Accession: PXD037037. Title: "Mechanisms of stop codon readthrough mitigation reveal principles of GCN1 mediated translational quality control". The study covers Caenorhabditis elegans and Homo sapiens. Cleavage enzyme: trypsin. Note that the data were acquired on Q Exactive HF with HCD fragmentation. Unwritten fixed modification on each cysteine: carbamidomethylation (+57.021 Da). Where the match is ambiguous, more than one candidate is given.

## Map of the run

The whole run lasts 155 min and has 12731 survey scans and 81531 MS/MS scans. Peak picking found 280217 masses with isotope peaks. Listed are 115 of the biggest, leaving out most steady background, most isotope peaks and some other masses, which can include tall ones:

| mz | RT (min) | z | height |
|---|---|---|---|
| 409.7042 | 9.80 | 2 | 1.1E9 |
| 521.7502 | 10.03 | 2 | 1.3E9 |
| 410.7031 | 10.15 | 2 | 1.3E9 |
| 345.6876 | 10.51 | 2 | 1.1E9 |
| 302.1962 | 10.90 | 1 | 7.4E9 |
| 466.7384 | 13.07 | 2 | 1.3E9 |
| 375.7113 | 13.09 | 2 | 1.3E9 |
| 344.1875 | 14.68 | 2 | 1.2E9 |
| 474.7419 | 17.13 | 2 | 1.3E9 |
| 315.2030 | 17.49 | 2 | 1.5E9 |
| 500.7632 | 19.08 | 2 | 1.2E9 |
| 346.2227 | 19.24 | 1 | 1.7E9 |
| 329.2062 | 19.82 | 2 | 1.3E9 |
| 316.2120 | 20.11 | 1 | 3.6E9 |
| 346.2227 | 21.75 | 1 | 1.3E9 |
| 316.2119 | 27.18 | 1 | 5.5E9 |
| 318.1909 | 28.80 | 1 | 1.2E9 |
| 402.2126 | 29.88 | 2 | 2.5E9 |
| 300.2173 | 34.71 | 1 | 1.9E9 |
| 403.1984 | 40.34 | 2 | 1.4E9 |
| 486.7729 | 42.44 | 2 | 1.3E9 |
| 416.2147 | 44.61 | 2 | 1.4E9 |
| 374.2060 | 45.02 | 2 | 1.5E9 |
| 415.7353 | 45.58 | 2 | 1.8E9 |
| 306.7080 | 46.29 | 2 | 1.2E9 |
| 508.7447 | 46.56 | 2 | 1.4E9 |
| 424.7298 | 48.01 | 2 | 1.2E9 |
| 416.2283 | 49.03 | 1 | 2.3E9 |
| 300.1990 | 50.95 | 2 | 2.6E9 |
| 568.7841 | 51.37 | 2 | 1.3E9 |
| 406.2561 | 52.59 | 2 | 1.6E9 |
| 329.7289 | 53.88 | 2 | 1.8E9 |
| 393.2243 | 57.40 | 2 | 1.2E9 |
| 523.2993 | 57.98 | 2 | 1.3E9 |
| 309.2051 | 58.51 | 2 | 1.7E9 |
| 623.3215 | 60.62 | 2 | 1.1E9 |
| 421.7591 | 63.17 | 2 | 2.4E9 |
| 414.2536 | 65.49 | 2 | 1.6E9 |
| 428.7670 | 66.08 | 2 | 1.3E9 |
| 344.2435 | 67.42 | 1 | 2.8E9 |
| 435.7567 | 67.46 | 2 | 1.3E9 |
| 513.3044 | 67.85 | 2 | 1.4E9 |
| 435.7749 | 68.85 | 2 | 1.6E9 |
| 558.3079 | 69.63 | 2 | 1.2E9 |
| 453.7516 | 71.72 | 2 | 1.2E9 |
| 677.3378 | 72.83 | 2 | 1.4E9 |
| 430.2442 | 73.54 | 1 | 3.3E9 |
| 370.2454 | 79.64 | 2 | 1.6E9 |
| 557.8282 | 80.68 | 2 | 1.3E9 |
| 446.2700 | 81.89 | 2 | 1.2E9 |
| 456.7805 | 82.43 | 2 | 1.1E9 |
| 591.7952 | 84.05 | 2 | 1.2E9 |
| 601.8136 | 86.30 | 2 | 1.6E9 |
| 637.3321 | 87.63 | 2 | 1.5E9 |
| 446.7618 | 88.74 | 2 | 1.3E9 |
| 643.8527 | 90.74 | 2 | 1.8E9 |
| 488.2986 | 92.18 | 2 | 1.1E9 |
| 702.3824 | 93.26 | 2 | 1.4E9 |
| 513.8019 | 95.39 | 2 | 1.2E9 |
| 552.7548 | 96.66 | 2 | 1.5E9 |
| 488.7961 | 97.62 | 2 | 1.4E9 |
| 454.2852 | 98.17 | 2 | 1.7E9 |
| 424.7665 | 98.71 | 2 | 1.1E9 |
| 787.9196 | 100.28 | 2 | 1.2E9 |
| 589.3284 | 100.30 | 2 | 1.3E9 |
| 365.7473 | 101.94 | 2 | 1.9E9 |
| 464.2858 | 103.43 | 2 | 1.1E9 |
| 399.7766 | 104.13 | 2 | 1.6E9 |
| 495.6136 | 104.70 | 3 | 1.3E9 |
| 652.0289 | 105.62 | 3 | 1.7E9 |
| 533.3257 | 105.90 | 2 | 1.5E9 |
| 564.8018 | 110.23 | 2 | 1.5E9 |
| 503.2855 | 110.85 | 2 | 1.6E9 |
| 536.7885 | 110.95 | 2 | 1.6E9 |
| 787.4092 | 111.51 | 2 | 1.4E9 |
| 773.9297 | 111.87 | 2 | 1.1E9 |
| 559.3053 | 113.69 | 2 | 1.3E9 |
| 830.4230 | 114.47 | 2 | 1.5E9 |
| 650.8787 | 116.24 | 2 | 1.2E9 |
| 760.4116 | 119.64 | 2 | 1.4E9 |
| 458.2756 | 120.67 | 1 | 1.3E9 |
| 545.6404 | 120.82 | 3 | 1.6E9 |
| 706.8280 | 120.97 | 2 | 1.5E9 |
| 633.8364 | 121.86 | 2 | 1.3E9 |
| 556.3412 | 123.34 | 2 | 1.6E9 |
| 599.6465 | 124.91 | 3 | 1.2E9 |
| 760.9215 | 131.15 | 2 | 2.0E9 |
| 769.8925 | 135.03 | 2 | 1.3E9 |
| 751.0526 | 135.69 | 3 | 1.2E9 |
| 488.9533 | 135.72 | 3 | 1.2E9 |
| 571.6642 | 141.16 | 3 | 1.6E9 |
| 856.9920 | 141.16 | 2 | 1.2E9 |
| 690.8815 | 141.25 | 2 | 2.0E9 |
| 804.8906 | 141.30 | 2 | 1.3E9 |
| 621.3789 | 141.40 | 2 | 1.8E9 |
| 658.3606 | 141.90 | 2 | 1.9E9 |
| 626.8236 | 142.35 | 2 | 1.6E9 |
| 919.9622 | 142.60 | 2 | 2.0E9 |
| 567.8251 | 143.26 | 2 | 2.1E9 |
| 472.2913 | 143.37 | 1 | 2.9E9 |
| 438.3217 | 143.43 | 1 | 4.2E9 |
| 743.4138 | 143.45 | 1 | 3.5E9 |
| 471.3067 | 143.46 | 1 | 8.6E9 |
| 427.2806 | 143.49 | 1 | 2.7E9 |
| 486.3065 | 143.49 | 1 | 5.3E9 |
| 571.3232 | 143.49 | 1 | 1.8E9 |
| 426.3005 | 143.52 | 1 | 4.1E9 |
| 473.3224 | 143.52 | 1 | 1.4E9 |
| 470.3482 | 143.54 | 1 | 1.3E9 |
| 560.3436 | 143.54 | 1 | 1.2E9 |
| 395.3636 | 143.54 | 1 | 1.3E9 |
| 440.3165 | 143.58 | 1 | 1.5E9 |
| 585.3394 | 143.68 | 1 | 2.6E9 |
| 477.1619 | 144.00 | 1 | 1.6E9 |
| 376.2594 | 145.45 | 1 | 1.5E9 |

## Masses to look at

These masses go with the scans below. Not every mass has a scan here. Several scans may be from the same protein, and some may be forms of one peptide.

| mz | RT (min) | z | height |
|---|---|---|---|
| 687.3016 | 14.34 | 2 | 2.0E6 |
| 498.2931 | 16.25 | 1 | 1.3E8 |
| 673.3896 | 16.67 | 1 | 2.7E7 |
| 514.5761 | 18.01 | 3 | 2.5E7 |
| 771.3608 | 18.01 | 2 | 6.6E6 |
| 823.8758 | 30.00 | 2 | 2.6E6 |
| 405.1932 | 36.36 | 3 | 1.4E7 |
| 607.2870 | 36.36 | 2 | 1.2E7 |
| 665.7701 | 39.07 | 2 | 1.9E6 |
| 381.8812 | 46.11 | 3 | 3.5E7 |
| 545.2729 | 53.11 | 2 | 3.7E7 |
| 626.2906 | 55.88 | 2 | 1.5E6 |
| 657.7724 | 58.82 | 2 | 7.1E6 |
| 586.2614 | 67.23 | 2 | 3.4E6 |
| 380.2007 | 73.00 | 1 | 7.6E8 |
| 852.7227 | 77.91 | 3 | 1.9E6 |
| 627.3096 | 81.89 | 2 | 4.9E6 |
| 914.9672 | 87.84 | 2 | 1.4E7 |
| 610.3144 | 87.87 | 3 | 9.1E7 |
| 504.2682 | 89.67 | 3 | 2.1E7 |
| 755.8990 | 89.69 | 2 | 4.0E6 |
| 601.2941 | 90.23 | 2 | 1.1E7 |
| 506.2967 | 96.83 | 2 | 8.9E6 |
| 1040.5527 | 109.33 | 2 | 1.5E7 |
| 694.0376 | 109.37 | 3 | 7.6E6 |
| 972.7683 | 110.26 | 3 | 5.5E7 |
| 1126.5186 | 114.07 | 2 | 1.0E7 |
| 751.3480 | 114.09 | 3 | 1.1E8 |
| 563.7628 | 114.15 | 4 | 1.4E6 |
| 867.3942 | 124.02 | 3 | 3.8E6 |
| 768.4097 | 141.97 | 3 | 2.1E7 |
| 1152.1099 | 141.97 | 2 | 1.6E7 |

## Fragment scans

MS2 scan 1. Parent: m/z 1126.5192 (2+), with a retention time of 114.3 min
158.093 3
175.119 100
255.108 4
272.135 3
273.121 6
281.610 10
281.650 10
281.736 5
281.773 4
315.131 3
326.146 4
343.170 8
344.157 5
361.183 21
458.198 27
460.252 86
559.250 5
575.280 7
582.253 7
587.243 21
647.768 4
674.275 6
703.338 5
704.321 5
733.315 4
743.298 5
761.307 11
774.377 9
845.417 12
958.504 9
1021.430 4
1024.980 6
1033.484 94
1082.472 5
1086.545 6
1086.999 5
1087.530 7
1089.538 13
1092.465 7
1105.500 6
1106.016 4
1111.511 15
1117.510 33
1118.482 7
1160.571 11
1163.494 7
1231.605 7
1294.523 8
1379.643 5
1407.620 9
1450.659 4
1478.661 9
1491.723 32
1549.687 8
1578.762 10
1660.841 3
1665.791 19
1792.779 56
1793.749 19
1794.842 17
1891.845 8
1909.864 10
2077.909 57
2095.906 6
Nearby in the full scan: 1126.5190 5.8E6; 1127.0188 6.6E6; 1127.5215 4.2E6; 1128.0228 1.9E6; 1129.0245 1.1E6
Marked peaks: 158.093 is y1-NH3 | 175.119 is y1 | 272.135 is y2-H2O | 273.121 is y2-NH3 | 315.131 is int AQD | 326.146 is b3-NH3 | 343.170 is b3 | 344.157 is y3-NH3 | 361.183 is y3 | 458.198 is b4 | 460.252 is y4 | 559.250 is a5 | 575.280 is y5 | 582.253 is b11++ | 587.243 is b5 | 647.768 is b12++ | 674.275 is b6 | 703.338 is y6 | 704.321 is b13++ | 733.315 is a7 | 743.298 is b7-H2O | 761.307 is b7 | 774.377 is y7 | 845.417 is y8 | 958.504 is y9 | 1021.430 is b9 | 1024.980 is y19-NH3++ | 1033.484 is y19++ | 1082.472 is y20-NH3++ | 1089.538 is y10 | 1092.465 is b10 | 1117.510 is parent-H2O++ | 1160.571 is y11 | 1163.494 is b11 | 1231.605 is y12 | 1294.523 is b12 | 1407.620 is b13 | 1450.659 is a14 | 1478.661 is b14 | 1491.723 is y14 | 1549.687 is b15 | 1578.762 is y15 | 1665.791 is y16 | 1792.779 is b17 | 1794.842 is y17 | 1891.845 is b18 | 1909.864 is y18 | 2077.909 is b20
Rank 1: ADRDESSPYAAMLAAQDVADR
Match confidence: 0.99

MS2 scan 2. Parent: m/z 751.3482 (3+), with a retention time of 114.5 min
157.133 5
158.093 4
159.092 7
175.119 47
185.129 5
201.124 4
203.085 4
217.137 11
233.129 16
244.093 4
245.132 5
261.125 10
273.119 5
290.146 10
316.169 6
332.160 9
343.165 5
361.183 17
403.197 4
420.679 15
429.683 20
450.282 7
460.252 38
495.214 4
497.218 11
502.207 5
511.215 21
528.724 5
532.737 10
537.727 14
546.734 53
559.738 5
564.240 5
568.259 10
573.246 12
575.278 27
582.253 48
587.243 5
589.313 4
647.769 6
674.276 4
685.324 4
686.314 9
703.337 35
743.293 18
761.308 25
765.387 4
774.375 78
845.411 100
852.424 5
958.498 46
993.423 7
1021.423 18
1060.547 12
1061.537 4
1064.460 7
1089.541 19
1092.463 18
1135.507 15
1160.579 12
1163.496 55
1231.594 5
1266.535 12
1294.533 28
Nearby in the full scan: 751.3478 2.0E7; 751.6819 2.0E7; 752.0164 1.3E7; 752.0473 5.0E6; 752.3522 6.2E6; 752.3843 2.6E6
Same neutral mass as scan 1, at another charge and at about the same time. The peaks in common include that scan's y4, y5, y6, y7, y8, y9, y10 and y11.
Marked peaks: 157.133 is int LA-CO | 158.093 is y1-NH3 | 175.119 is y1 | 185.129 is int LA | 203.085 is int AM | 217.137 is int ML-CO | 233.129 is int PY-CO | 244.093 is int QD | 245.132 is int ML | 261.125 is int PY | 273.119 is y2-NH3 | 290.146 is y2 | 316.169 is int AML | 332.160 is int PYA | 343.165 is y6-H2O++ | 361.183 is y3 | 403.197 is int PYAA | 420.679 is b8-H2O++ | 429.683 is b8++ | 460.252 is y4 | 502.207 is b9-H2O++ | 511.215 is b9++ | 537.727 is b10-H2O++ | 546.734 is b10++ | 573.246 is b11-H2O++ | 575.278 is y5 | 582.253 is b11++ | 587.243 is b5 | 647.769 is b12++ | 674.276 is b6 | 685.324 is y6-H2O | 686.314 is y6-NH3 | 703.337 is y6 | 743.293 is b7-H2O | 761.308 is b7 | 774.375 is y7 | 845.411 is y8 | 958.498 is y9 | 993.423 is a9 | 1021.423 is b9 | 1064.460 is a10 | 1089.541 is y10 | 1092.463 is b10 | 1135.507 is a11 | 1160.579 is y11 | 1163.496 is b11 | 1266.535 is a12 | 1294.533 is b12
Rank 1: ADRDESSPYAAMLAAQDVADR
Match confidence: 0.99

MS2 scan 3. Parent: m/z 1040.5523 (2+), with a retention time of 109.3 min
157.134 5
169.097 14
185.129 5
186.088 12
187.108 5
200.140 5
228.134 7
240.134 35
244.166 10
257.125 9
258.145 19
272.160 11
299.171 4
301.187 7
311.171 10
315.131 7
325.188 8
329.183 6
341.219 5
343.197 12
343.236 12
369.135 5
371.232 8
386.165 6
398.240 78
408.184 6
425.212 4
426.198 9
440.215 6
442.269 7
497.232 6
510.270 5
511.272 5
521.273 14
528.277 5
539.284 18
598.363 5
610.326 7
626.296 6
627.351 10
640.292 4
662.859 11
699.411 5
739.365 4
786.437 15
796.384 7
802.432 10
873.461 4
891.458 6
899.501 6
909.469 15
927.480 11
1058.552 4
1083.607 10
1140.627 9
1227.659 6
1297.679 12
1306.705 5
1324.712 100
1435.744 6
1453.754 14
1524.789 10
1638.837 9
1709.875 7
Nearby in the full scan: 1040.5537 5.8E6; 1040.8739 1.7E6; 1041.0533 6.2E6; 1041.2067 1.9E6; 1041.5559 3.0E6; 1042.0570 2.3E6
Marked peaks: 157.134 is int AI-CO | 169.097 is b2-H2O | 185.129 is int AI | 186.088 is int AN | 187.108 is b2 | 240.134 is b3-H2O | 244.166 is y2 | 257.125 is int ANA | 258.145 is b3 | 272.160 is int SAI | 299.171 is int IAN | 301.187 is y3 | 315.131 is int NAE | 343.197 is int SAIA | 343.236 is a4 | 371.232 is b4 | 386.165 is int ANAE | 398.240 is y4 | 426.198 is int PSGPS | 442.269 is b5 | 539.284 is b6-NH3 | 598.363 is y6 | 610.326 is b7-NH3 | 627.351 is b7 | 662.859 is y14++ | 699.411 is y7 | 739.365 is b8-NH3 | 786.437 is y8 | 1083.607 is y11 | 1140.627 is y12 | 1227.659 is y13 | 1306.705 is y14-H2O | 1324.712 is y14 | 1435.744 is y15-H2O | 1453.754 is y15 | 1524.789 is y16 | 1638.837 is y17 | 1709.875 is y18
Rank 1: VSAIANAEPSGPSISTSIPGPK
Match confidence: 0.99

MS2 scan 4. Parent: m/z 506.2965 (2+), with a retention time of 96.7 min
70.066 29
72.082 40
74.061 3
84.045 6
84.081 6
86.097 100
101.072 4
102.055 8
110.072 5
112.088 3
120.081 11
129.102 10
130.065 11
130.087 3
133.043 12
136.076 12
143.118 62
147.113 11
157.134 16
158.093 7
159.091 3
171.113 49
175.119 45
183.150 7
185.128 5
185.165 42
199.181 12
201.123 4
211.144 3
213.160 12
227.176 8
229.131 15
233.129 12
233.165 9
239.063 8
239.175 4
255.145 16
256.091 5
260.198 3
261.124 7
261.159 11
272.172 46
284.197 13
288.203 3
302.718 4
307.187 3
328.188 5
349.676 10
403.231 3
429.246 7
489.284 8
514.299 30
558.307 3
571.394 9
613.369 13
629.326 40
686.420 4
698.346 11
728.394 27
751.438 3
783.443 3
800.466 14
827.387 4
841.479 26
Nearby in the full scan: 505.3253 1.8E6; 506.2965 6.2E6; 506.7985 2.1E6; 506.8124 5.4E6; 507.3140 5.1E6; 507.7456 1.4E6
Marked peaks: 70.066 is immonium P | 72.082 is immonium V | 84.045 is immonium E-H2O | 86.097 is immonium L/I | 102.055 is immonium E | 112.088 is immonium R-NH3 | 143.118 is a2 | 158.093 is y1-NH3 | 171.113 is b2 | 175.119 is y1 | 185.165 is int VL-CO | 213.160 is int VL | 255.145 is y2-NH3 | 272.172 is y2 | 284.197 is b3 | 328.188 is int LVD | 514.299 is y4 | 629.326 is y5 | 728.394 is y6 | 841.479 is y7
Rank 1: AVLVDLEPR
Match confidence: 0.99

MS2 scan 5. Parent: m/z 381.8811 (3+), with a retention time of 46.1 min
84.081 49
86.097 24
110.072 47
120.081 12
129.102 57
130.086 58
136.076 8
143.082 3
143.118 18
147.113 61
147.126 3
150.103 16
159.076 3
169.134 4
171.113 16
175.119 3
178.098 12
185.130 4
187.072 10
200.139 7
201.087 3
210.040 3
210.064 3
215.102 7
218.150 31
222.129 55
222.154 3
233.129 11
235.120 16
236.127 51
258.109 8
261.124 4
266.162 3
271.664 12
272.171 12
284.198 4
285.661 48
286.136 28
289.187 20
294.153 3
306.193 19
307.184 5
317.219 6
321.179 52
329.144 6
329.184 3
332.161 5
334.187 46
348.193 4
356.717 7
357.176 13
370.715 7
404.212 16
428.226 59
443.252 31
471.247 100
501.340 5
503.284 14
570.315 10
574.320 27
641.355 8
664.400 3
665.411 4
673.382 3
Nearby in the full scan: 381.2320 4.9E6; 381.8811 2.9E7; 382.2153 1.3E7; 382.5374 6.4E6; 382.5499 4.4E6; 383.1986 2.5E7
Marked peaks: none made
Rank 1: none found

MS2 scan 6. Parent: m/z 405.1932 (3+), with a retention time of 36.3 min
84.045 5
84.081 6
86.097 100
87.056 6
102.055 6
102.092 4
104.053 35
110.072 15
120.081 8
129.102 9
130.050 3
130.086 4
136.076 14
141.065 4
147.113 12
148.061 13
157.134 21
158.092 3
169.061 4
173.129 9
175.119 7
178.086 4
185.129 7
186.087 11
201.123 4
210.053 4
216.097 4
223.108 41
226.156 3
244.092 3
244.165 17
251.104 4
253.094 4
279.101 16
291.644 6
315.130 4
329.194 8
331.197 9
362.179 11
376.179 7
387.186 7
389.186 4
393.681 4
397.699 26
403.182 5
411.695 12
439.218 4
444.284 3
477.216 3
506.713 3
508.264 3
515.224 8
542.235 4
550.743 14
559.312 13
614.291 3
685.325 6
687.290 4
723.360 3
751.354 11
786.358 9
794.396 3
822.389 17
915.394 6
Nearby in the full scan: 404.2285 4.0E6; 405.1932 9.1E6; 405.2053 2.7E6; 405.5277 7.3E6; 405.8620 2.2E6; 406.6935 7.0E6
Marked peaks: 84.045 is immonium E-H2O | 86.097 is immonium L/I | 87.056 is immonium N | 102.055 is immonium E | 104.053 is immonium M | 110.072 is immonium H | 130.050 is y1-H2O | 148.061 is y1 | 157.134 is a2 | 158.092 is int AN-CO | 185.129 is b2 | 186.087 is int AN | 216.097 is int NE-CO | 244.092 is int NE | 253.094 is int DH | 279.101 is y2 | 315.130 is int ANE | 393.681 is y6++ | 506.713 is y8-NH3++ | 508.264 is int VRDH | 515.224 is y8++ | 542.235 is y9-NH3++ | 550.743 is y9++ | 687.290 is y5 | 786.358 is y6 | 915.394 is y7
Rank 1: LANEVRDHME
Match confidence: 0.99

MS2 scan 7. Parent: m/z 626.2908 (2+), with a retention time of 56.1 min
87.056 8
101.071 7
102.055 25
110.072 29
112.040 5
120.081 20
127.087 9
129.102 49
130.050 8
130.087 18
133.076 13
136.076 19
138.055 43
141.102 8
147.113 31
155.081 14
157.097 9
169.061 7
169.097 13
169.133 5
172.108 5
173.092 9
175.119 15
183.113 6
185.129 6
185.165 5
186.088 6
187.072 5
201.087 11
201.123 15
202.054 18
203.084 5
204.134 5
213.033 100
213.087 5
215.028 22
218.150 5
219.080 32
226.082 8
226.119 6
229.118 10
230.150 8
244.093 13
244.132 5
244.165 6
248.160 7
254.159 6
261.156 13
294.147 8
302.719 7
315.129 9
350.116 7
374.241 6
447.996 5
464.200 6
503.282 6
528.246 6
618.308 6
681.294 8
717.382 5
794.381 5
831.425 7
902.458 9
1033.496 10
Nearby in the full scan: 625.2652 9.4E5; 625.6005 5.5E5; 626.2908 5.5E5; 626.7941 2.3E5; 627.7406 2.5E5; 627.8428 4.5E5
Marked peaks: 87.056 is immonium N | 102.055 is immonium E | 129.102 is y1-H2O | 130.087 is y1-NH3 | 147.113 is y1 | 155.081 is b2-CH4SO | 219.080 is b2 | 244.132 is y2-NH3 | 261.156 is y2 | 350.116 is b3 | 374.241 is y3 | 503.282 is y4 | 618.308 is y5 | 717.382 is y6 | 831.425 is y7 | 902.458 is y8 | 1033.496 is y9
Rank 1: AM[+15.9949]MANVDELNK
Match confidence: 0.99

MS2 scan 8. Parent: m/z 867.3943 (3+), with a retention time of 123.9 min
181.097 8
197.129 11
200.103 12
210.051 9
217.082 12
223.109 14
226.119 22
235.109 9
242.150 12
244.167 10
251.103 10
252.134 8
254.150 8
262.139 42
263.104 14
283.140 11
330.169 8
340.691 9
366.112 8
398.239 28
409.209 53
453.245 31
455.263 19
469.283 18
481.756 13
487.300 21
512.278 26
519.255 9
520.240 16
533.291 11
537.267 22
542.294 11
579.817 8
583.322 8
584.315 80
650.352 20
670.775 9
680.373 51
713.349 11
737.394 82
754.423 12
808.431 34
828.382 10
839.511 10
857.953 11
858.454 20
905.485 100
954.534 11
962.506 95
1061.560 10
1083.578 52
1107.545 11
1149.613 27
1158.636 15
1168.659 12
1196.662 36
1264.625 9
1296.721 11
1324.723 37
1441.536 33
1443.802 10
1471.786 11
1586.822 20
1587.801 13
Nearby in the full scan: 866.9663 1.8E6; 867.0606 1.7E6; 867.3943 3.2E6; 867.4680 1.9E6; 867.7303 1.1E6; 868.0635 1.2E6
Marked peaks: 226.119 is int GPA | 244.167 is y2 | 252.134 is int PGP | 254.150 is int PVG | 283.140 is int GPAG | 340.691 is y8++ | 398.239 is y4 | 453.245 is y11++ | 455.263 is y5 | 481.756 is y12++ | 512.278 is y6 | 579.817 is y14++ | 583.322 is y7 | 680.373 is y8 | 713.349 is b7 | 737.394 is y9 | 808.431 is y10 | 905.485 is y11 | 962.506 is y12 | 1158.636 is y14
Rank 1: EKPTAADFCFDCPVGPAGPAGGPGPK
Match confidence: 0.90

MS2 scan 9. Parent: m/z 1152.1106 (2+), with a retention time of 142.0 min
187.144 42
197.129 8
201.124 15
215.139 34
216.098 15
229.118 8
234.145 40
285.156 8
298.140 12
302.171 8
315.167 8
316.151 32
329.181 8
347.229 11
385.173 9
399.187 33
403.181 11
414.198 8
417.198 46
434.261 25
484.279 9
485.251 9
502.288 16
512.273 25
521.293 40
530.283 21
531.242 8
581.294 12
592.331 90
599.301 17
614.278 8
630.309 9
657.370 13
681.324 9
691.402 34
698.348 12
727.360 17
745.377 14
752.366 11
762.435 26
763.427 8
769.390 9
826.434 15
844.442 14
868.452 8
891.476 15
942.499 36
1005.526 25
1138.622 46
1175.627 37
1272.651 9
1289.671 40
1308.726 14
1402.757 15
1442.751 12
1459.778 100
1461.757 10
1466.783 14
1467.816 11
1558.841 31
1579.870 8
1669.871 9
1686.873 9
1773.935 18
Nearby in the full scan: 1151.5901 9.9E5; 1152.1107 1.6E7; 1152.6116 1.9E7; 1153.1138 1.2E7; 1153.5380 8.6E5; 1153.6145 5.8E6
Marked peaks: 187.144 is a2 | 197.129 is b2-H2O | 201.124 is int LS | 215.139 is b2 | 216.098 is int SQ | 229.118 is int DL | 234.145 is y2 | 285.156 is int QVG | 298.140 is int LSD-H2O | 302.171 is b3 | 315.167 is int SQV | 316.151 is int LSD | 329.181 is int LSQ | 347.229 is y3 | 399.187 is b4-H2O | 403.181 is int SDLS | 414.198 is int GLNE | 417.198 is b4 | 434.261 is y4 | 502.288 is a5 | 512.273 is b5-H2O | 521.293 is y5 | 530.283 is b5 | 592.331 is y6 | 599.301 is b6-H2O | 691.402 is y7 | 727.360 is b7-H2O | 745.377 is b7 | 762.435 is y8 | 826.434 is b8-H2O | 844.442 is b8 | 891.476 is y9 | 1005.526 is y10 | 1175.627 is y12 | 1272.651 is y13-NH3 | 1289.671 is y13 | 1402.757 is y14 | 1442.751 is y15-NH3 | 1459.778 is y15 | 1558.841 is y16 | 1669.871 is y17-NH3 | 1773.935 is y18
Rank 1: TLSDLSQVGLNGLNEAVASSISK
Match confidence: 0.99
Probably co-isolated: YLFNGQLSAGLPVPSTPQGISR (2+, m/z 1151.62): 657.370 is y6 | 942.499 is y9 | 1138.622 is y11 | 1308.726 is y13

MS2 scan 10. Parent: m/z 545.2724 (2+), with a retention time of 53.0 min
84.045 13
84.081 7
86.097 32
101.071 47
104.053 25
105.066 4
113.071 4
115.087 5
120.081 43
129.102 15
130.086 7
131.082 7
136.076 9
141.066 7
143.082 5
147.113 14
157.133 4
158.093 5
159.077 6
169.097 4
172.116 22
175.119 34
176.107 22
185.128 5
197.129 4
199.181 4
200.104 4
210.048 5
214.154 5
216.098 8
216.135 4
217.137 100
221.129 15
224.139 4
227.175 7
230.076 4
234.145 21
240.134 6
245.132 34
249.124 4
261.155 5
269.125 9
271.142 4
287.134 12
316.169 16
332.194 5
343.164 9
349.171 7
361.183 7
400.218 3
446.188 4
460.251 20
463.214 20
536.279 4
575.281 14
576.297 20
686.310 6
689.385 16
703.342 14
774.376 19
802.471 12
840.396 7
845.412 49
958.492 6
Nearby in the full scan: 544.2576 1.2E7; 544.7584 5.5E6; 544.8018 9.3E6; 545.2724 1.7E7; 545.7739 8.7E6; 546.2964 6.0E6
Relative to scan 2, this peptide measures about 1162.49 Da lighter. The peaks in common include scan 2's y1, y3, y4, y5, y6, y7, y8 and y9.
Marked peaks: 84.045 is immonium Q-NH3 | 86.097 is immonium L/I | 101.071 is immonium Q | 104.053 is immonium M | 115.087 is int AA-CO | 143.082 is int AA | 157.133 is int LA-CO | 158.093 is y1-NH3 | 175.119 is y1 | 185.128 is int LA | 200.104 is int AQ | 217.137 is a2 | 245.132 is b2 | 271.142 is int AAQ | 316.169 is b3 | 343.164 is y6-H2O++ | 361.183 is y3 | 460.251 is y4 | 575.281 is y5 | 686.310 is y6-NH3 | 703.342 is y6 | 774.376 is y7 | 845.412 is y8 | 958.492 is y9
Rank 1: MLAAQDVADR
Match confidence: 0.99

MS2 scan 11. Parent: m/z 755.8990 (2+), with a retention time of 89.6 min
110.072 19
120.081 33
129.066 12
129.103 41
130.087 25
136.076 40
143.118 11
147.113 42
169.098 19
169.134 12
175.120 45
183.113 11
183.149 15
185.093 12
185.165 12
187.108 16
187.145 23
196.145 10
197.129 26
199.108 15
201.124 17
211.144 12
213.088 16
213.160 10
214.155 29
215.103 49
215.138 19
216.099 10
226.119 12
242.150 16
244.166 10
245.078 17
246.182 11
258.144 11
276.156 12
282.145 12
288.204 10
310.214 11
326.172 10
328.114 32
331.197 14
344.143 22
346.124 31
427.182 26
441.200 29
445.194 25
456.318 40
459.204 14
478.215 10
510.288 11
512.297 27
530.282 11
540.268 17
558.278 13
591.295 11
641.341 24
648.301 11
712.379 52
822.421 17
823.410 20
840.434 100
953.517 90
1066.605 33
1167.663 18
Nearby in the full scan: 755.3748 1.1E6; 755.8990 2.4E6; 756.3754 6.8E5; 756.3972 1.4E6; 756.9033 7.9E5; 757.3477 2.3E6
Marked peaks: 110.072 is immonium H | 175.120 is y1 | 187.108 is a2 | 187.145 is int TL-CO | 197.129 is int TL-H2O | 214.155 is int IQ-CO | 215.103 is b2 | 215.138 is int TL | 242.150 is int IQ | 245.078 is int DE | 288.204 is y2 | 328.114 is int DET-H2O | 344.143 is b3 | 346.124 is int DET | 427.182 is b4-H2O | 445.194 is b4 | 512.297 is y4 | 530.282 is a5 | 540.268 is b5-H2O | 558.278 is b5 | 641.341 is y5 | 712.379 is y6 | 822.421 is y7-H2O | 823.410 is y7-NH3 | 840.434 is y7 | 953.517 is y8 | 1066.605 is y9 | 1167.663 is y10
Rank 1: VDETLIQAESHLR
Match confidence: 0.99

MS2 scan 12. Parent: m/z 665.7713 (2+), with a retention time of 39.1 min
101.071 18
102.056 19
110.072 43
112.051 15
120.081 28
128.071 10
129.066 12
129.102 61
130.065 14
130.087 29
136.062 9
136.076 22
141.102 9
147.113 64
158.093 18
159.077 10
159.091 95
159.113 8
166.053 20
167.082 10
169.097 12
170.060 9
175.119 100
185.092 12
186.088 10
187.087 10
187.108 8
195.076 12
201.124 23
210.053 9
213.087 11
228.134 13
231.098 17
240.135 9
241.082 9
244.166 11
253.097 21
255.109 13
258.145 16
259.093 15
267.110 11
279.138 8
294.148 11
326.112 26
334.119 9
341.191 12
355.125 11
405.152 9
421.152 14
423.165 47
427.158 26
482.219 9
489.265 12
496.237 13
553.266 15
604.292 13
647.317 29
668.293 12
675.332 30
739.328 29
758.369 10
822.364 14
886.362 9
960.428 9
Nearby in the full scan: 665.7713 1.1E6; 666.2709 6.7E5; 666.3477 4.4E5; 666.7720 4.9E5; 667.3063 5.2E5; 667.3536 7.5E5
Marked peaks: 102.056 is a1 | 129.102 is y1-H2O | 130.087 is y1-NH3 | 147.113 is y1 | 159.091 is immonium W | 231.098 is a2 | 241.082 is b2-H2O | 259.093 is b2 | 294.148 is y2 | 427.158 is b3-H2O | 489.265 is y5-CH4SO | 553.266 is y5 | 604.292 is y6-CH4SO | 668.293 is y6 | 675.332 is y7-CH4SO | 739.328 is y7 | 822.364 is y8-CH4SO | 886.362 is y8
Rank 1: EEWM[+15.9949]ADASTM[+15.9949]K
Match confidence: 0.99

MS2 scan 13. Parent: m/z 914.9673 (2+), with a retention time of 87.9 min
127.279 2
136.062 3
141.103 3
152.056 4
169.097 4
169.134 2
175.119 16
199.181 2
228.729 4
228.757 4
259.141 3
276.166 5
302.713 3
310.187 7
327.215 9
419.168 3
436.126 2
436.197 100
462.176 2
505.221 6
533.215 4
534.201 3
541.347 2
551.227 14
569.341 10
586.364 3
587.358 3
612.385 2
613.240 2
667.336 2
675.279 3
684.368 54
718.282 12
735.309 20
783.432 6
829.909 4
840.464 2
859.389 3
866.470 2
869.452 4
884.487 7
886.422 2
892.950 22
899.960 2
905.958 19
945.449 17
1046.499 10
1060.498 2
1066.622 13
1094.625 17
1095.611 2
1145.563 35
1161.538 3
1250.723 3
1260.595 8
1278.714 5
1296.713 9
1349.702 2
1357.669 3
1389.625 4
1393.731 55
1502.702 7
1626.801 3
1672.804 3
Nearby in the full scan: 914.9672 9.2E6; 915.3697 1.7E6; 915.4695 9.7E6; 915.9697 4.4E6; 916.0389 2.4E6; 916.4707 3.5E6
Marked peaks: 175.119 is y1 | 259.141 is y2-NH3 | 276.166 is y2 | 310.187 is b3-NH3 | 327.215 is b3 | 419.168 is y3-NH3 | 436.197 is y3 | 533.215 is y4-H2O | 534.201 is y4-NH3 | 541.347 is a5 | 551.227 is y4 | 569.341 is b5 | 667.336 is b6-NH3 | 684.368 is b6 | 718.282 is y6-NH3 | 735.309 is y6 | 783.432 is b7 | 829.909 is y14++ | 866.470 is b8-H2O | 884.487 is b8 | 905.958 is parent-H2O++ | 945.449 is y8 | 1046.499 is y9 | 1066.622 is a10 | 1094.625 is b10 | 1145.563 is y10 | 1260.595 is y11 | 1278.714 is b12 | 1389.625 is y12 | 1393.731 is b13 | 1502.702 is y13
Rank 1: IGRIEDVTPIPSDCTR
Match confidence: 0.99

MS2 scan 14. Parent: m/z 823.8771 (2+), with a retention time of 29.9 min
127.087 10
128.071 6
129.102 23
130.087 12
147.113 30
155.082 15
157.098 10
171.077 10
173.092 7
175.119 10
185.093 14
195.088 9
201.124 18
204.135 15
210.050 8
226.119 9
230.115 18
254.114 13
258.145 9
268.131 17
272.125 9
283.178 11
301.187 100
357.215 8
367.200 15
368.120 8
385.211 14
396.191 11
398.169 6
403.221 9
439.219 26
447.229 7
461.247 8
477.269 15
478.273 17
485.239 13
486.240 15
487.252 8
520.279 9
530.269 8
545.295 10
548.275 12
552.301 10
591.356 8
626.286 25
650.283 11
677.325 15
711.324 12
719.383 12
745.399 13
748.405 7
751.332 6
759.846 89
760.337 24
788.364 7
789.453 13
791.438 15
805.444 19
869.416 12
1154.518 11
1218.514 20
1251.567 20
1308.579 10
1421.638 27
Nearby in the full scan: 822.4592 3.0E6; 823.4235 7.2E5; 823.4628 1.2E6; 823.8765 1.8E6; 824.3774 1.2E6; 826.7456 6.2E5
Marked peaks: 127.087 is int GP-CO | 129.102 is y1-H2O | 130.087 is y1-NH3 | 147.113 is y1 | 155.082 is int GP | 171.077 is int P[+15.9949]G | 204.135 is y2 | 226.119 is b3 | 268.131 is int GPP[+15.9949] | 283.178 is y3-H2O | 301.187 is y3 | 396.191 is b5 | 398.169 is int PNGE | 487.252 is y5 | 626.286 is y13++ | 711.324 is y15++ | 751.332 is y16-NH3++ | 759.846 is y16++ | 760.337 is b9-H2O | 788.364 is y17++ | 869.416 is y9 | 1154.518 is y12 | 1251.567 is y13 | 1308.579 is y14 | 1421.638 is y15
Rank 1: AGPP[+15.9949]GPP[+15.9949]GDNGPNGEPGK
Match confidence: 0.75

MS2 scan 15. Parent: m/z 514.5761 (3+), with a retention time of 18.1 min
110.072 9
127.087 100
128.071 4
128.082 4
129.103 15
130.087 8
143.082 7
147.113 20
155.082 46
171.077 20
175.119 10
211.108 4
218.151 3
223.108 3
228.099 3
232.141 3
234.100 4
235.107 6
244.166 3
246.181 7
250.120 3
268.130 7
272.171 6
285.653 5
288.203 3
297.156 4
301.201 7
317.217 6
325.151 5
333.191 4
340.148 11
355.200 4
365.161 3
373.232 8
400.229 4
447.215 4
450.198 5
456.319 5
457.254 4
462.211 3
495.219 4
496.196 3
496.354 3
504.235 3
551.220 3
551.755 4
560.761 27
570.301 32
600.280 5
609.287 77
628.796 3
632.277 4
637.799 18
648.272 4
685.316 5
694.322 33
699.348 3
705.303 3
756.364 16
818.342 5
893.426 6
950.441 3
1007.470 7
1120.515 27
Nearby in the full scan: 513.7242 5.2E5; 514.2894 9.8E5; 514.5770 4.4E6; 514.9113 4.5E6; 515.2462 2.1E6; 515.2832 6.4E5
Marked peaks: 110.072 is immonium H | 127.087 is a2 | 143.082 is int P[+15.9949]G-CO | 155.082 is b2 | 171.077 is int P[+15.9949]G | 175.119 is y1 | 211.108 is int PP[+15.9949] | 228.099 is int P[+15.9949]GG | 232.141 is y2 | 250.120 is b3-H2O | 268.130 is b3 | 285.653 is y6++ | 297.156 is a4 | 325.151 is b4 | 400.229 is y4 | 447.215 is y9++ | 457.254 is y5 | 462.211 is int PP[+15.9949]GGH | 495.219 is int P[+15.9949]GPP[+15.9949]GG | 504.235 is y11++ | 551.220 is int P[+15.9949]GGHGE | 551.755 is y12-H2O++ | 560.761 is y12++ | 570.301 is y6 | 600.280 is y13-H2O++ | 609.287 is y13++ | 628.796 is y14-H2O++ | 637.799 is y14++ | 685.316 is y15-H2O++ | 694.322 is y15++ | 699.348 is y7 | 756.364 is y8 | 893.426 is y9 | 950.441 is y10 | 1007.470 is y11 | 1120.515 is y12
Rank 1: GPP[+15.9949]GPP[+15.9949]GGHGEP[+15.9949]GPAGR
Match confidence: 0.90

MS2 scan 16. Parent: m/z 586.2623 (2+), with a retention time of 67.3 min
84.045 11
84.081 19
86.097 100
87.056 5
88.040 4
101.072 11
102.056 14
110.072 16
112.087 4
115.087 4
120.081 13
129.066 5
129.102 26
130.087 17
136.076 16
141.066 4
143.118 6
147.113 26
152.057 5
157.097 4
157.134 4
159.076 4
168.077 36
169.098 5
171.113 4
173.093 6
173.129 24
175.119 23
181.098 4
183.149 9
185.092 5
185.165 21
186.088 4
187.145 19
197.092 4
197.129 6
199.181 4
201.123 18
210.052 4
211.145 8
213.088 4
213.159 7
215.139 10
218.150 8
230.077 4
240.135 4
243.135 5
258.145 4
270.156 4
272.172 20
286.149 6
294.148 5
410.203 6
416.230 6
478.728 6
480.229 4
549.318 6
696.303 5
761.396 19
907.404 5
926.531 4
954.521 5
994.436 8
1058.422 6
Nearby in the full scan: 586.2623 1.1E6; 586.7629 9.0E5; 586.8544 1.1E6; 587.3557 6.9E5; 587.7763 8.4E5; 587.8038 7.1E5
Marked peaks: 84.081 is immonium K-NH3 | 86.097 is immonium L/I | 88.040 is immonium D | 129.102 is y1-H2O | 130.087 is y1-NH3 | 147.113 is y1 | 173.129 is a2 | 201.123 is b2 | 240.135 is b3-H2O | 258.145 is b3 | 294.148 is y2 | 416.230 is y3-CH4SO | 480.229 is y3 | 696.303 is y5 | 907.404 is y8-CH4SO | 994.436 is y9-CH4SO | 1058.422 is y9
Rank 1: ISGSMTDWM[+15.9949]K
Match confidence: 0.99

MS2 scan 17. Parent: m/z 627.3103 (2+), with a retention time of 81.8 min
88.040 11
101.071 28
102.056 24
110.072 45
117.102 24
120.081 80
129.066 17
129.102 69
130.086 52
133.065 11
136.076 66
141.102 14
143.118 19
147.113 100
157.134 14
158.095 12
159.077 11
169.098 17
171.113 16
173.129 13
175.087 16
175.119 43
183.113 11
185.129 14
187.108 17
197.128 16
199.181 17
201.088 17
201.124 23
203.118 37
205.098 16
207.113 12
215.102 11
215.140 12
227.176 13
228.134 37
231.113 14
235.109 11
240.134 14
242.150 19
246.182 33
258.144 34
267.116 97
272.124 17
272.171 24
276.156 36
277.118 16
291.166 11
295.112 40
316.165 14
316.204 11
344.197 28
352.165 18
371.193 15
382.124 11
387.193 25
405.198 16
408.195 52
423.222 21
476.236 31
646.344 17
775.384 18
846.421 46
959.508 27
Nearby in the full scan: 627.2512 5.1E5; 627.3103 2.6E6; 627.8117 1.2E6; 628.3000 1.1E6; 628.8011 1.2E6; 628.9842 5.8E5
Marked peaks: 102.056 is immonium E | 120.081 is immonium F | 129.102 is y1-H2O | 130.086 is y1-NH3 | 143.118 is int AV-CO | 147.113 is y1 | 157.134 is int IA-CO | 171.113 is int AV | 185.129 is int IA | 201.088 is int AE | 231.113 is b2-CH4SO | 242.150 is int AVA | 258.144 is y2-H2O | 267.116 is a2 | 272.124 is int AEA | 276.156 is y2 | 295.112 is b2 | 344.197 is b3-CH4SO | 371.193 is int AEAV | 405.198 is y3 | 408.195 is b3 | 476.236 is y4 | 646.344 is y6 | 775.384 is y7 | 846.421 is y8 | 959.508 is y9
Rank 1: M[+15.9949]FIAEAVAEEK
Match confidence: 0.99

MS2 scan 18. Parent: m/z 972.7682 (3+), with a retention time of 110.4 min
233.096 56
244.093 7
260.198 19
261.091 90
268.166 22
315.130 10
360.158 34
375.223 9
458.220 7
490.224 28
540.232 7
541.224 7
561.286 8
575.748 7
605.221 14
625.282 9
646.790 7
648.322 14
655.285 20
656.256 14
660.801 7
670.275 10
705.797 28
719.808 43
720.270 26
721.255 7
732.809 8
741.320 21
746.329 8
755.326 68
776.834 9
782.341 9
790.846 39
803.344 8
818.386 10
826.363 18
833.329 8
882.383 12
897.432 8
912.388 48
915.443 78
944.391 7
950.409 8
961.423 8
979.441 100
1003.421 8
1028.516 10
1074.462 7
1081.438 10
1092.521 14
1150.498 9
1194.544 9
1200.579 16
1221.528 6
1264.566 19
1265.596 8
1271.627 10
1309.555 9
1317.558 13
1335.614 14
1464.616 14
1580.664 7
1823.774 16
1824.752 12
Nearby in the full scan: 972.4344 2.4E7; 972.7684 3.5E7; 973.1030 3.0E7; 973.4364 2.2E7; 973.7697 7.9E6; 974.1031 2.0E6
Marked peaks: none made
Rank 1: no confident match

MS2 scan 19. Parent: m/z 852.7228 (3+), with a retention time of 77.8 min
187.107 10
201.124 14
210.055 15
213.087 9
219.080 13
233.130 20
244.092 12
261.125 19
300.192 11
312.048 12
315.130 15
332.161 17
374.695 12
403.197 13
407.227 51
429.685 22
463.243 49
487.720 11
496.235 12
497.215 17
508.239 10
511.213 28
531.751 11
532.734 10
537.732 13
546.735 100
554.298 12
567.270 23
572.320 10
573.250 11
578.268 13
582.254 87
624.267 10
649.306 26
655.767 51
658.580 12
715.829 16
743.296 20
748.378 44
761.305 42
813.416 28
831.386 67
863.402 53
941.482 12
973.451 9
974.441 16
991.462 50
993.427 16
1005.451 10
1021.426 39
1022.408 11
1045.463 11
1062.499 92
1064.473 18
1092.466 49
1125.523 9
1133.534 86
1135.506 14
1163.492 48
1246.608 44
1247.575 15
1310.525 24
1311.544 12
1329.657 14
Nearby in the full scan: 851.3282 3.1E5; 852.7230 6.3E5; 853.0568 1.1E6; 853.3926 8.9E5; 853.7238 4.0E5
Against scan 1, this peptide measures about 304.12 Da heavier. Recurring here: scan 1's b7, b9, b10, b11 and b11++.
Marked peaks: 219.080 is int AM[+15.9949] | 244.092 is int QD | 261.125 is int PY | 315.130 is int AQD | 332.161 is int PYA | 374.695 is y6++ | 403.197 is int PYAA | 429.685 is b8++ | 463.243 is y3 | 487.720 is y8-NH3++ | 496.235 is y8++ | 511.213 is b9++ | 531.751 is y9++ | 537.732 is b10-H2O++ | 546.735 is b10++ | 567.270 is y10++ | 573.250 is b11-H2O++ | 578.268 is y4 | 582.254 is b11++ | 649.306 is y5 | 655.767 is b12++ | 743.296 is b7-H2O | 748.378 is y6 | 761.305 is b7 | 831.386 is parent-CH4SO+++ | 863.402 is y7 | 973.451 is y8-H2O | 974.441 is y8-NH3 | 991.462 is y8 | 993.427 is a9 | 1021.426 is b9 | 1045.463 is y9-NH3 | 1062.499 is y9 | 1092.466 is b10 | 1133.534 is y10 | 1135.506 is a11 | 1163.492 is b11 | 1246.608 is y11 | 1310.525 is b12 | 1329.657 is y12-CH4SO
Rank 1: ADRDESSPYAAM[+15.9949]LAAQDVADRCK
Match confidence: 0.99

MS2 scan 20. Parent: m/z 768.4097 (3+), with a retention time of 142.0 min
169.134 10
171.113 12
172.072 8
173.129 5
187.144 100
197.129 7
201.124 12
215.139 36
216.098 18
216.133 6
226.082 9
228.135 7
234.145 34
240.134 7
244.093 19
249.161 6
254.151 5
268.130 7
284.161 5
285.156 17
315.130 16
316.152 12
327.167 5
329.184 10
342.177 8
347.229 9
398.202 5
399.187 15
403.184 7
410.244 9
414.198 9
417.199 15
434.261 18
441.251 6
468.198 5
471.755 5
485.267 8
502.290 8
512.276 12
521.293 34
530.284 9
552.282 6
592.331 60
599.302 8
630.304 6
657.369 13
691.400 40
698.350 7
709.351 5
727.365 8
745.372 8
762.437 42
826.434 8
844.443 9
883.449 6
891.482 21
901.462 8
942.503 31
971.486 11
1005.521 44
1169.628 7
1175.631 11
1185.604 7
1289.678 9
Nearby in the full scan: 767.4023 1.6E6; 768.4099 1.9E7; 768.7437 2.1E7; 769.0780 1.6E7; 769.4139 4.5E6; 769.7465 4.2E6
The same neutral mass as scan 9, at another charge and at about the same time. Shared peaks include that scan's y5, y6, y7, y8, y9, y10, y12 and y13.
Marked peaks: 171.113 is int GL | 172.072 is int NG | 173.129 is int LS-CO | 187.144 is a2 | 197.129 is b2-H2O | 201.124 is int LS | 215.139 is b2 | 216.098 is int SQ | 216.133 is y2-H2O | 226.082 is int NE-H2O | 228.135 is int QV | 234.145 is y2 | 244.093 is int NE | 284.161 is b3-H2O | 285.156 is int QVG | 315.130 is int NEA | 316.152 is int LSD | 329.184 is int LSQ | 342.177 is int GLNG | 347.229 is y3 | 399.187 is b4-H2O | 403.184 is int SDLS | 414.198 is int GLNE | 417.199 is b4 | 434.261 is y4 | 502.290 is a5 | 512.276 is b5-H2O | 521.293 is y5 | 530.284 is b5 | 592.331 is y6 | 599.302 is b6-H2O | 691.400 is y7 | 727.365 is b7-H2O | 745.372 is b7 | 762.437 is y8 | 826.434 is b8-H2O | 844.443 is b8 | 883.449 is b9-H2O | 891.482 is y9 | 901.462 is b9 | 1005.521 is y10 | 1175.631 is y12 | 1185.604 is b12 | 1289.678 is y13
Rank 1: TLSDLSQVGLNGLNEAVASSISK
Match confidence: 0.99

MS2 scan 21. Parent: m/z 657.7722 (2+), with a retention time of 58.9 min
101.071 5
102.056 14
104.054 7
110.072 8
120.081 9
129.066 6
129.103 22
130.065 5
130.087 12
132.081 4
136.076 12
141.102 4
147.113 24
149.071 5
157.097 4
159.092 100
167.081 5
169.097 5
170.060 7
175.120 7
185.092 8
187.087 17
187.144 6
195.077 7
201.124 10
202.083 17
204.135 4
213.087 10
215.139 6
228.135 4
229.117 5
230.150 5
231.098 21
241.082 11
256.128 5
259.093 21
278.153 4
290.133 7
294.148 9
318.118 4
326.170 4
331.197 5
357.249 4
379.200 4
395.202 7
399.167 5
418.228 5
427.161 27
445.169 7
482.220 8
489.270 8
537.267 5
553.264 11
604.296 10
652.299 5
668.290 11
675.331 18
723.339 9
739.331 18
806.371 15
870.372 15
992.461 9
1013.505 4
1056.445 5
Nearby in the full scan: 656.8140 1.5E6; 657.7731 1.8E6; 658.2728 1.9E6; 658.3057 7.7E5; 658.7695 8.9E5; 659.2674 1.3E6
Compared with scan 12, this peptide measures about 16.00 Da lighter. The peaks in common include that scan's b2, y1, y2, y5, y6 and y7. Moved by the same mass: scan 12's y8 to 870.372.
Marked peaks: 102.056 is a1 | 104.054 is immonium M | 129.103 is y1-H2O | 130.087 is y1-NH3 | 147.113 is y1 | 159.092 is immonium W | 230.150 is y2-CH4SO | 231.098 is a2 | 241.082 is b2-H2O | 259.093 is b2 | 294.148 is y2 | 331.197 is y3-CH4SO | 395.202 is y3 | 418.228 is y4-CH4SO | 427.161 is b3-H2O | 445.169 is b3 | 482.220 is y4 | 489.270 is y5-CH4SO | 553.264 is y5 | 604.296 is y6-CH4SO | 668.290 is y6 | 675.331 is y7-CH4SO | 739.331 is y7 | 806.371 is y8-CH4SO | 870.372 is y8 | 1056.445 is y9
Rank 1: EEWMADASTM[+15.9949]K
Match confidence: 0.98

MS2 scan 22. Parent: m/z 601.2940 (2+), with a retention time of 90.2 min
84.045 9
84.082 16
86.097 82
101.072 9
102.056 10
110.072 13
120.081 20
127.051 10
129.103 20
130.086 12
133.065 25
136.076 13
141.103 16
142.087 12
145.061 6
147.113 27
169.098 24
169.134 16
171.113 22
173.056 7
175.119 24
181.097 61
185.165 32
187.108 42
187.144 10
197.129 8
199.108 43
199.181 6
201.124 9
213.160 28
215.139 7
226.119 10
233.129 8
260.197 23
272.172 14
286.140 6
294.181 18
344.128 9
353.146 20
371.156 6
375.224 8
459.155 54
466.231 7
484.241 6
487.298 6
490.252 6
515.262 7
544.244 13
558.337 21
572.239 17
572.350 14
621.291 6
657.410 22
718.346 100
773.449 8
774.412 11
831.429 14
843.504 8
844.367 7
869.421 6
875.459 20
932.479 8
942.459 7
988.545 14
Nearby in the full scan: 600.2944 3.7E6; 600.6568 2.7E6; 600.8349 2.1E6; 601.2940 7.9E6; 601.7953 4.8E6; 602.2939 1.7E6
Marked peaks: 84.082 is immonium K-NH3 | 86.097 is immonium L/I | 129.103 is y1-H2O | 130.086 is y1-NH3 | 145.061 is a2 | 147.113 is y1 | 173.056 is b2 | 260.197 is y2 | 344.128 is int PMD | 353.146 is b4-H2O | 371.156 is b4 | 375.224 is y3 | 459.155 is int PMDD | 466.231 is b5-H2O | 484.241 is b5 | 490.252 is y4 | 572.239 is int PMDDI | 621.291 is y5 | 718.346 is y6 | 831.429 is y7 | 932.479 is y8
Rank 1: GDPTIPMDDIK
Match confidence: 0.99

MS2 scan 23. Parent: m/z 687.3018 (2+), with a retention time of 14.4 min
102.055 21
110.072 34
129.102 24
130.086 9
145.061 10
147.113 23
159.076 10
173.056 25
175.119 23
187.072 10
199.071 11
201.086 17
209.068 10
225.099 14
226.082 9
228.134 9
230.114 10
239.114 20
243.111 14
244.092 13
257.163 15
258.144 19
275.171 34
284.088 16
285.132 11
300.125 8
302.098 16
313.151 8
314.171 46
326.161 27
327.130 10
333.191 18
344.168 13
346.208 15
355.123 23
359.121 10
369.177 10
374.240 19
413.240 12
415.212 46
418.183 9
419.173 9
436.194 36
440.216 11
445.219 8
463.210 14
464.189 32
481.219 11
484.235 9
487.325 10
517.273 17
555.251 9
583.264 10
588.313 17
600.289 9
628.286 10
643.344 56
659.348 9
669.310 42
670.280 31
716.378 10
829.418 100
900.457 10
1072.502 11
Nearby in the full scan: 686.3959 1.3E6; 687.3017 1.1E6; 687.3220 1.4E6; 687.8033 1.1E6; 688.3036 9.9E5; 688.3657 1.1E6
Marked peaks: 102.055 is immonium E | 129.102 is y1-H2O | 130.086 is y1-NH3 | 145.061 is a2 | 147.113 is y1 | 173.056 is b2 | 243.111 is int AGN | 244.092 is int DGA | 257.163 is y3-H2O | 258.144 is y3-NH3 | 275.171 is y3 | 284.088 is b3-H2O | 302.098 is b3 | 313.151 is int AP[+15.9949]GA | 346.208 is y4 | 359.121 is int GEDG | 415.212 is y10++ | 517.273 is y6 | 588.313 is y7 | 659.348 is y8 | 829.418 is y10 | 900.457 is y11 | 1072.502 is y13
Rank 1: DGEDGAP[+15.9949]GAAGNAGAK
Match confidence: 0.75

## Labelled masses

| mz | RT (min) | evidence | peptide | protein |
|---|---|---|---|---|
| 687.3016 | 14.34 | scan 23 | DGEDGAP[+15.9949]GAAGNAGAK (uncertain) | col-20, if the peptide is right |
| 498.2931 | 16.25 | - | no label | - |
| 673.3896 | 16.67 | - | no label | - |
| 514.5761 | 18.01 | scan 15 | GPP[+15.9949]GPP[+15.9949]GGHGEP[+15.9949]GPAGR | col-20 |
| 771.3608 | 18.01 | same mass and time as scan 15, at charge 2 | GPP[+15.9949]GPP[+15.9949]GGHGEP[+15.9949]GPAGR | col-20 |
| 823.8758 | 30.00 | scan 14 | AGPP[+15.9949]GPP[+15.9949]GDNGPNGEPGK (uncertain) | col-20, if the peptide is right |
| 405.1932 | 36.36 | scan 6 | LANEVRDHME | yop-1 |
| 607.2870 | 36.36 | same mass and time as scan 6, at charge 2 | LANEVRDHME | yop-1 |
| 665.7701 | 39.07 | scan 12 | EEWM[+15.9949]ADASTM[+15.9949]K | Y92H12BR.3 |
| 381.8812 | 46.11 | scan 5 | no label | - |
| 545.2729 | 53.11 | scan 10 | MLAAQDVADR | rps-14 |
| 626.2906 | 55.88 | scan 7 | AM[+15.9949]MANVDELNK | eif-3.H |
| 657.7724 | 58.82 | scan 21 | EEWMADASTM[+15.9949]K | Y92H12BR.3 |
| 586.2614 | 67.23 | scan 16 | ISGSMTDWM[+15.9949]K | Y92H12BR.3 |
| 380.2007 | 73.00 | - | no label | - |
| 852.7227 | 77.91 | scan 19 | ADRDESSPYAAM[+15.9949]LAAQDVADRCK | rps-14 |
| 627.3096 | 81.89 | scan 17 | M[+15.9949]FIAEAVAEEK | eif-3.H |
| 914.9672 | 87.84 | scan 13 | IGRIEDVTPIPSDCTR | rps-14 |
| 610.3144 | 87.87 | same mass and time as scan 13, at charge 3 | IGRIEDVTPIPSDCTR | rps-14 |
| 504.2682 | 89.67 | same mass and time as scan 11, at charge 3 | VDETLIQAESHLR | C05C12.5 |
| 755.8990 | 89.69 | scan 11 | VDETLIQAESHLR | C05C12.5 |
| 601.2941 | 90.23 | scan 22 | GDPTIPMDDIK | eif-3.H |
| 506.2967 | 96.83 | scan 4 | AVLVDLEPR | tbg-1 |
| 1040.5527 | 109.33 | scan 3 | VSAIANAEPSGPSISTSIPGPK | gta-1 |
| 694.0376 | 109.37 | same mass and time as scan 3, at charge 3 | VSAIANAEPSGPSISTSIPGPK | gta-1 |
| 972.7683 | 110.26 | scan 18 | no label | - |
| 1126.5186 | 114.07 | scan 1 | ADRDESSPYAAMLAAQDVADR | rps-14 |
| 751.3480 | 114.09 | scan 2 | ADRDESSPYAAMLAAQDVADR | rps-14 |
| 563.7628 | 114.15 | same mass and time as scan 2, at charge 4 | ADRDESSPYAAMLAAQDVADR | rps-14 |
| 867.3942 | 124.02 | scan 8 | EKPTAADFCFDCPVGPAGPAGGPGPK | col-20 |
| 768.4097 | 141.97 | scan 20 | TLSDLSQVGLNGLNEAVASSISK | Y92H12BR.3 |
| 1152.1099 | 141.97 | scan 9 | TLSDLSQVGLNGLNEAVASSISK | Y92H12BR.3 |

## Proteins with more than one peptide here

- Scans 1, 2, 10, 13 and 19: 4 peptides of Small ribosomal subunit protein uS11 (rps-14, P48150). These scans cover residues 65-87 and 127-142 of its 152 residues.
- Scans 7, 17 and 22: 3 peptides of Eukaryotic translation initiation factor 3 subunit H (eif-3.H, O01974). These scans cover residues 241-251, 288-298 and 339-349 of its 365 residues.
- Scans 8 and 15: 2 peptides of Nematode cuticle collagen N-terminal domain-containing protein (col-20, P91249). These scans cover residues 133-175 of its 288 residues. Scans 14 and 23 may belong here too.
- Scans 9, 12, 16, 20 and 21: 3 peptides of Uncharacterized protein Y92H12BR.3 (Y92H12BR.3, Q9BPN8). These scans cover residues 50-59, 472-494 and 572-582 of its 637 residues.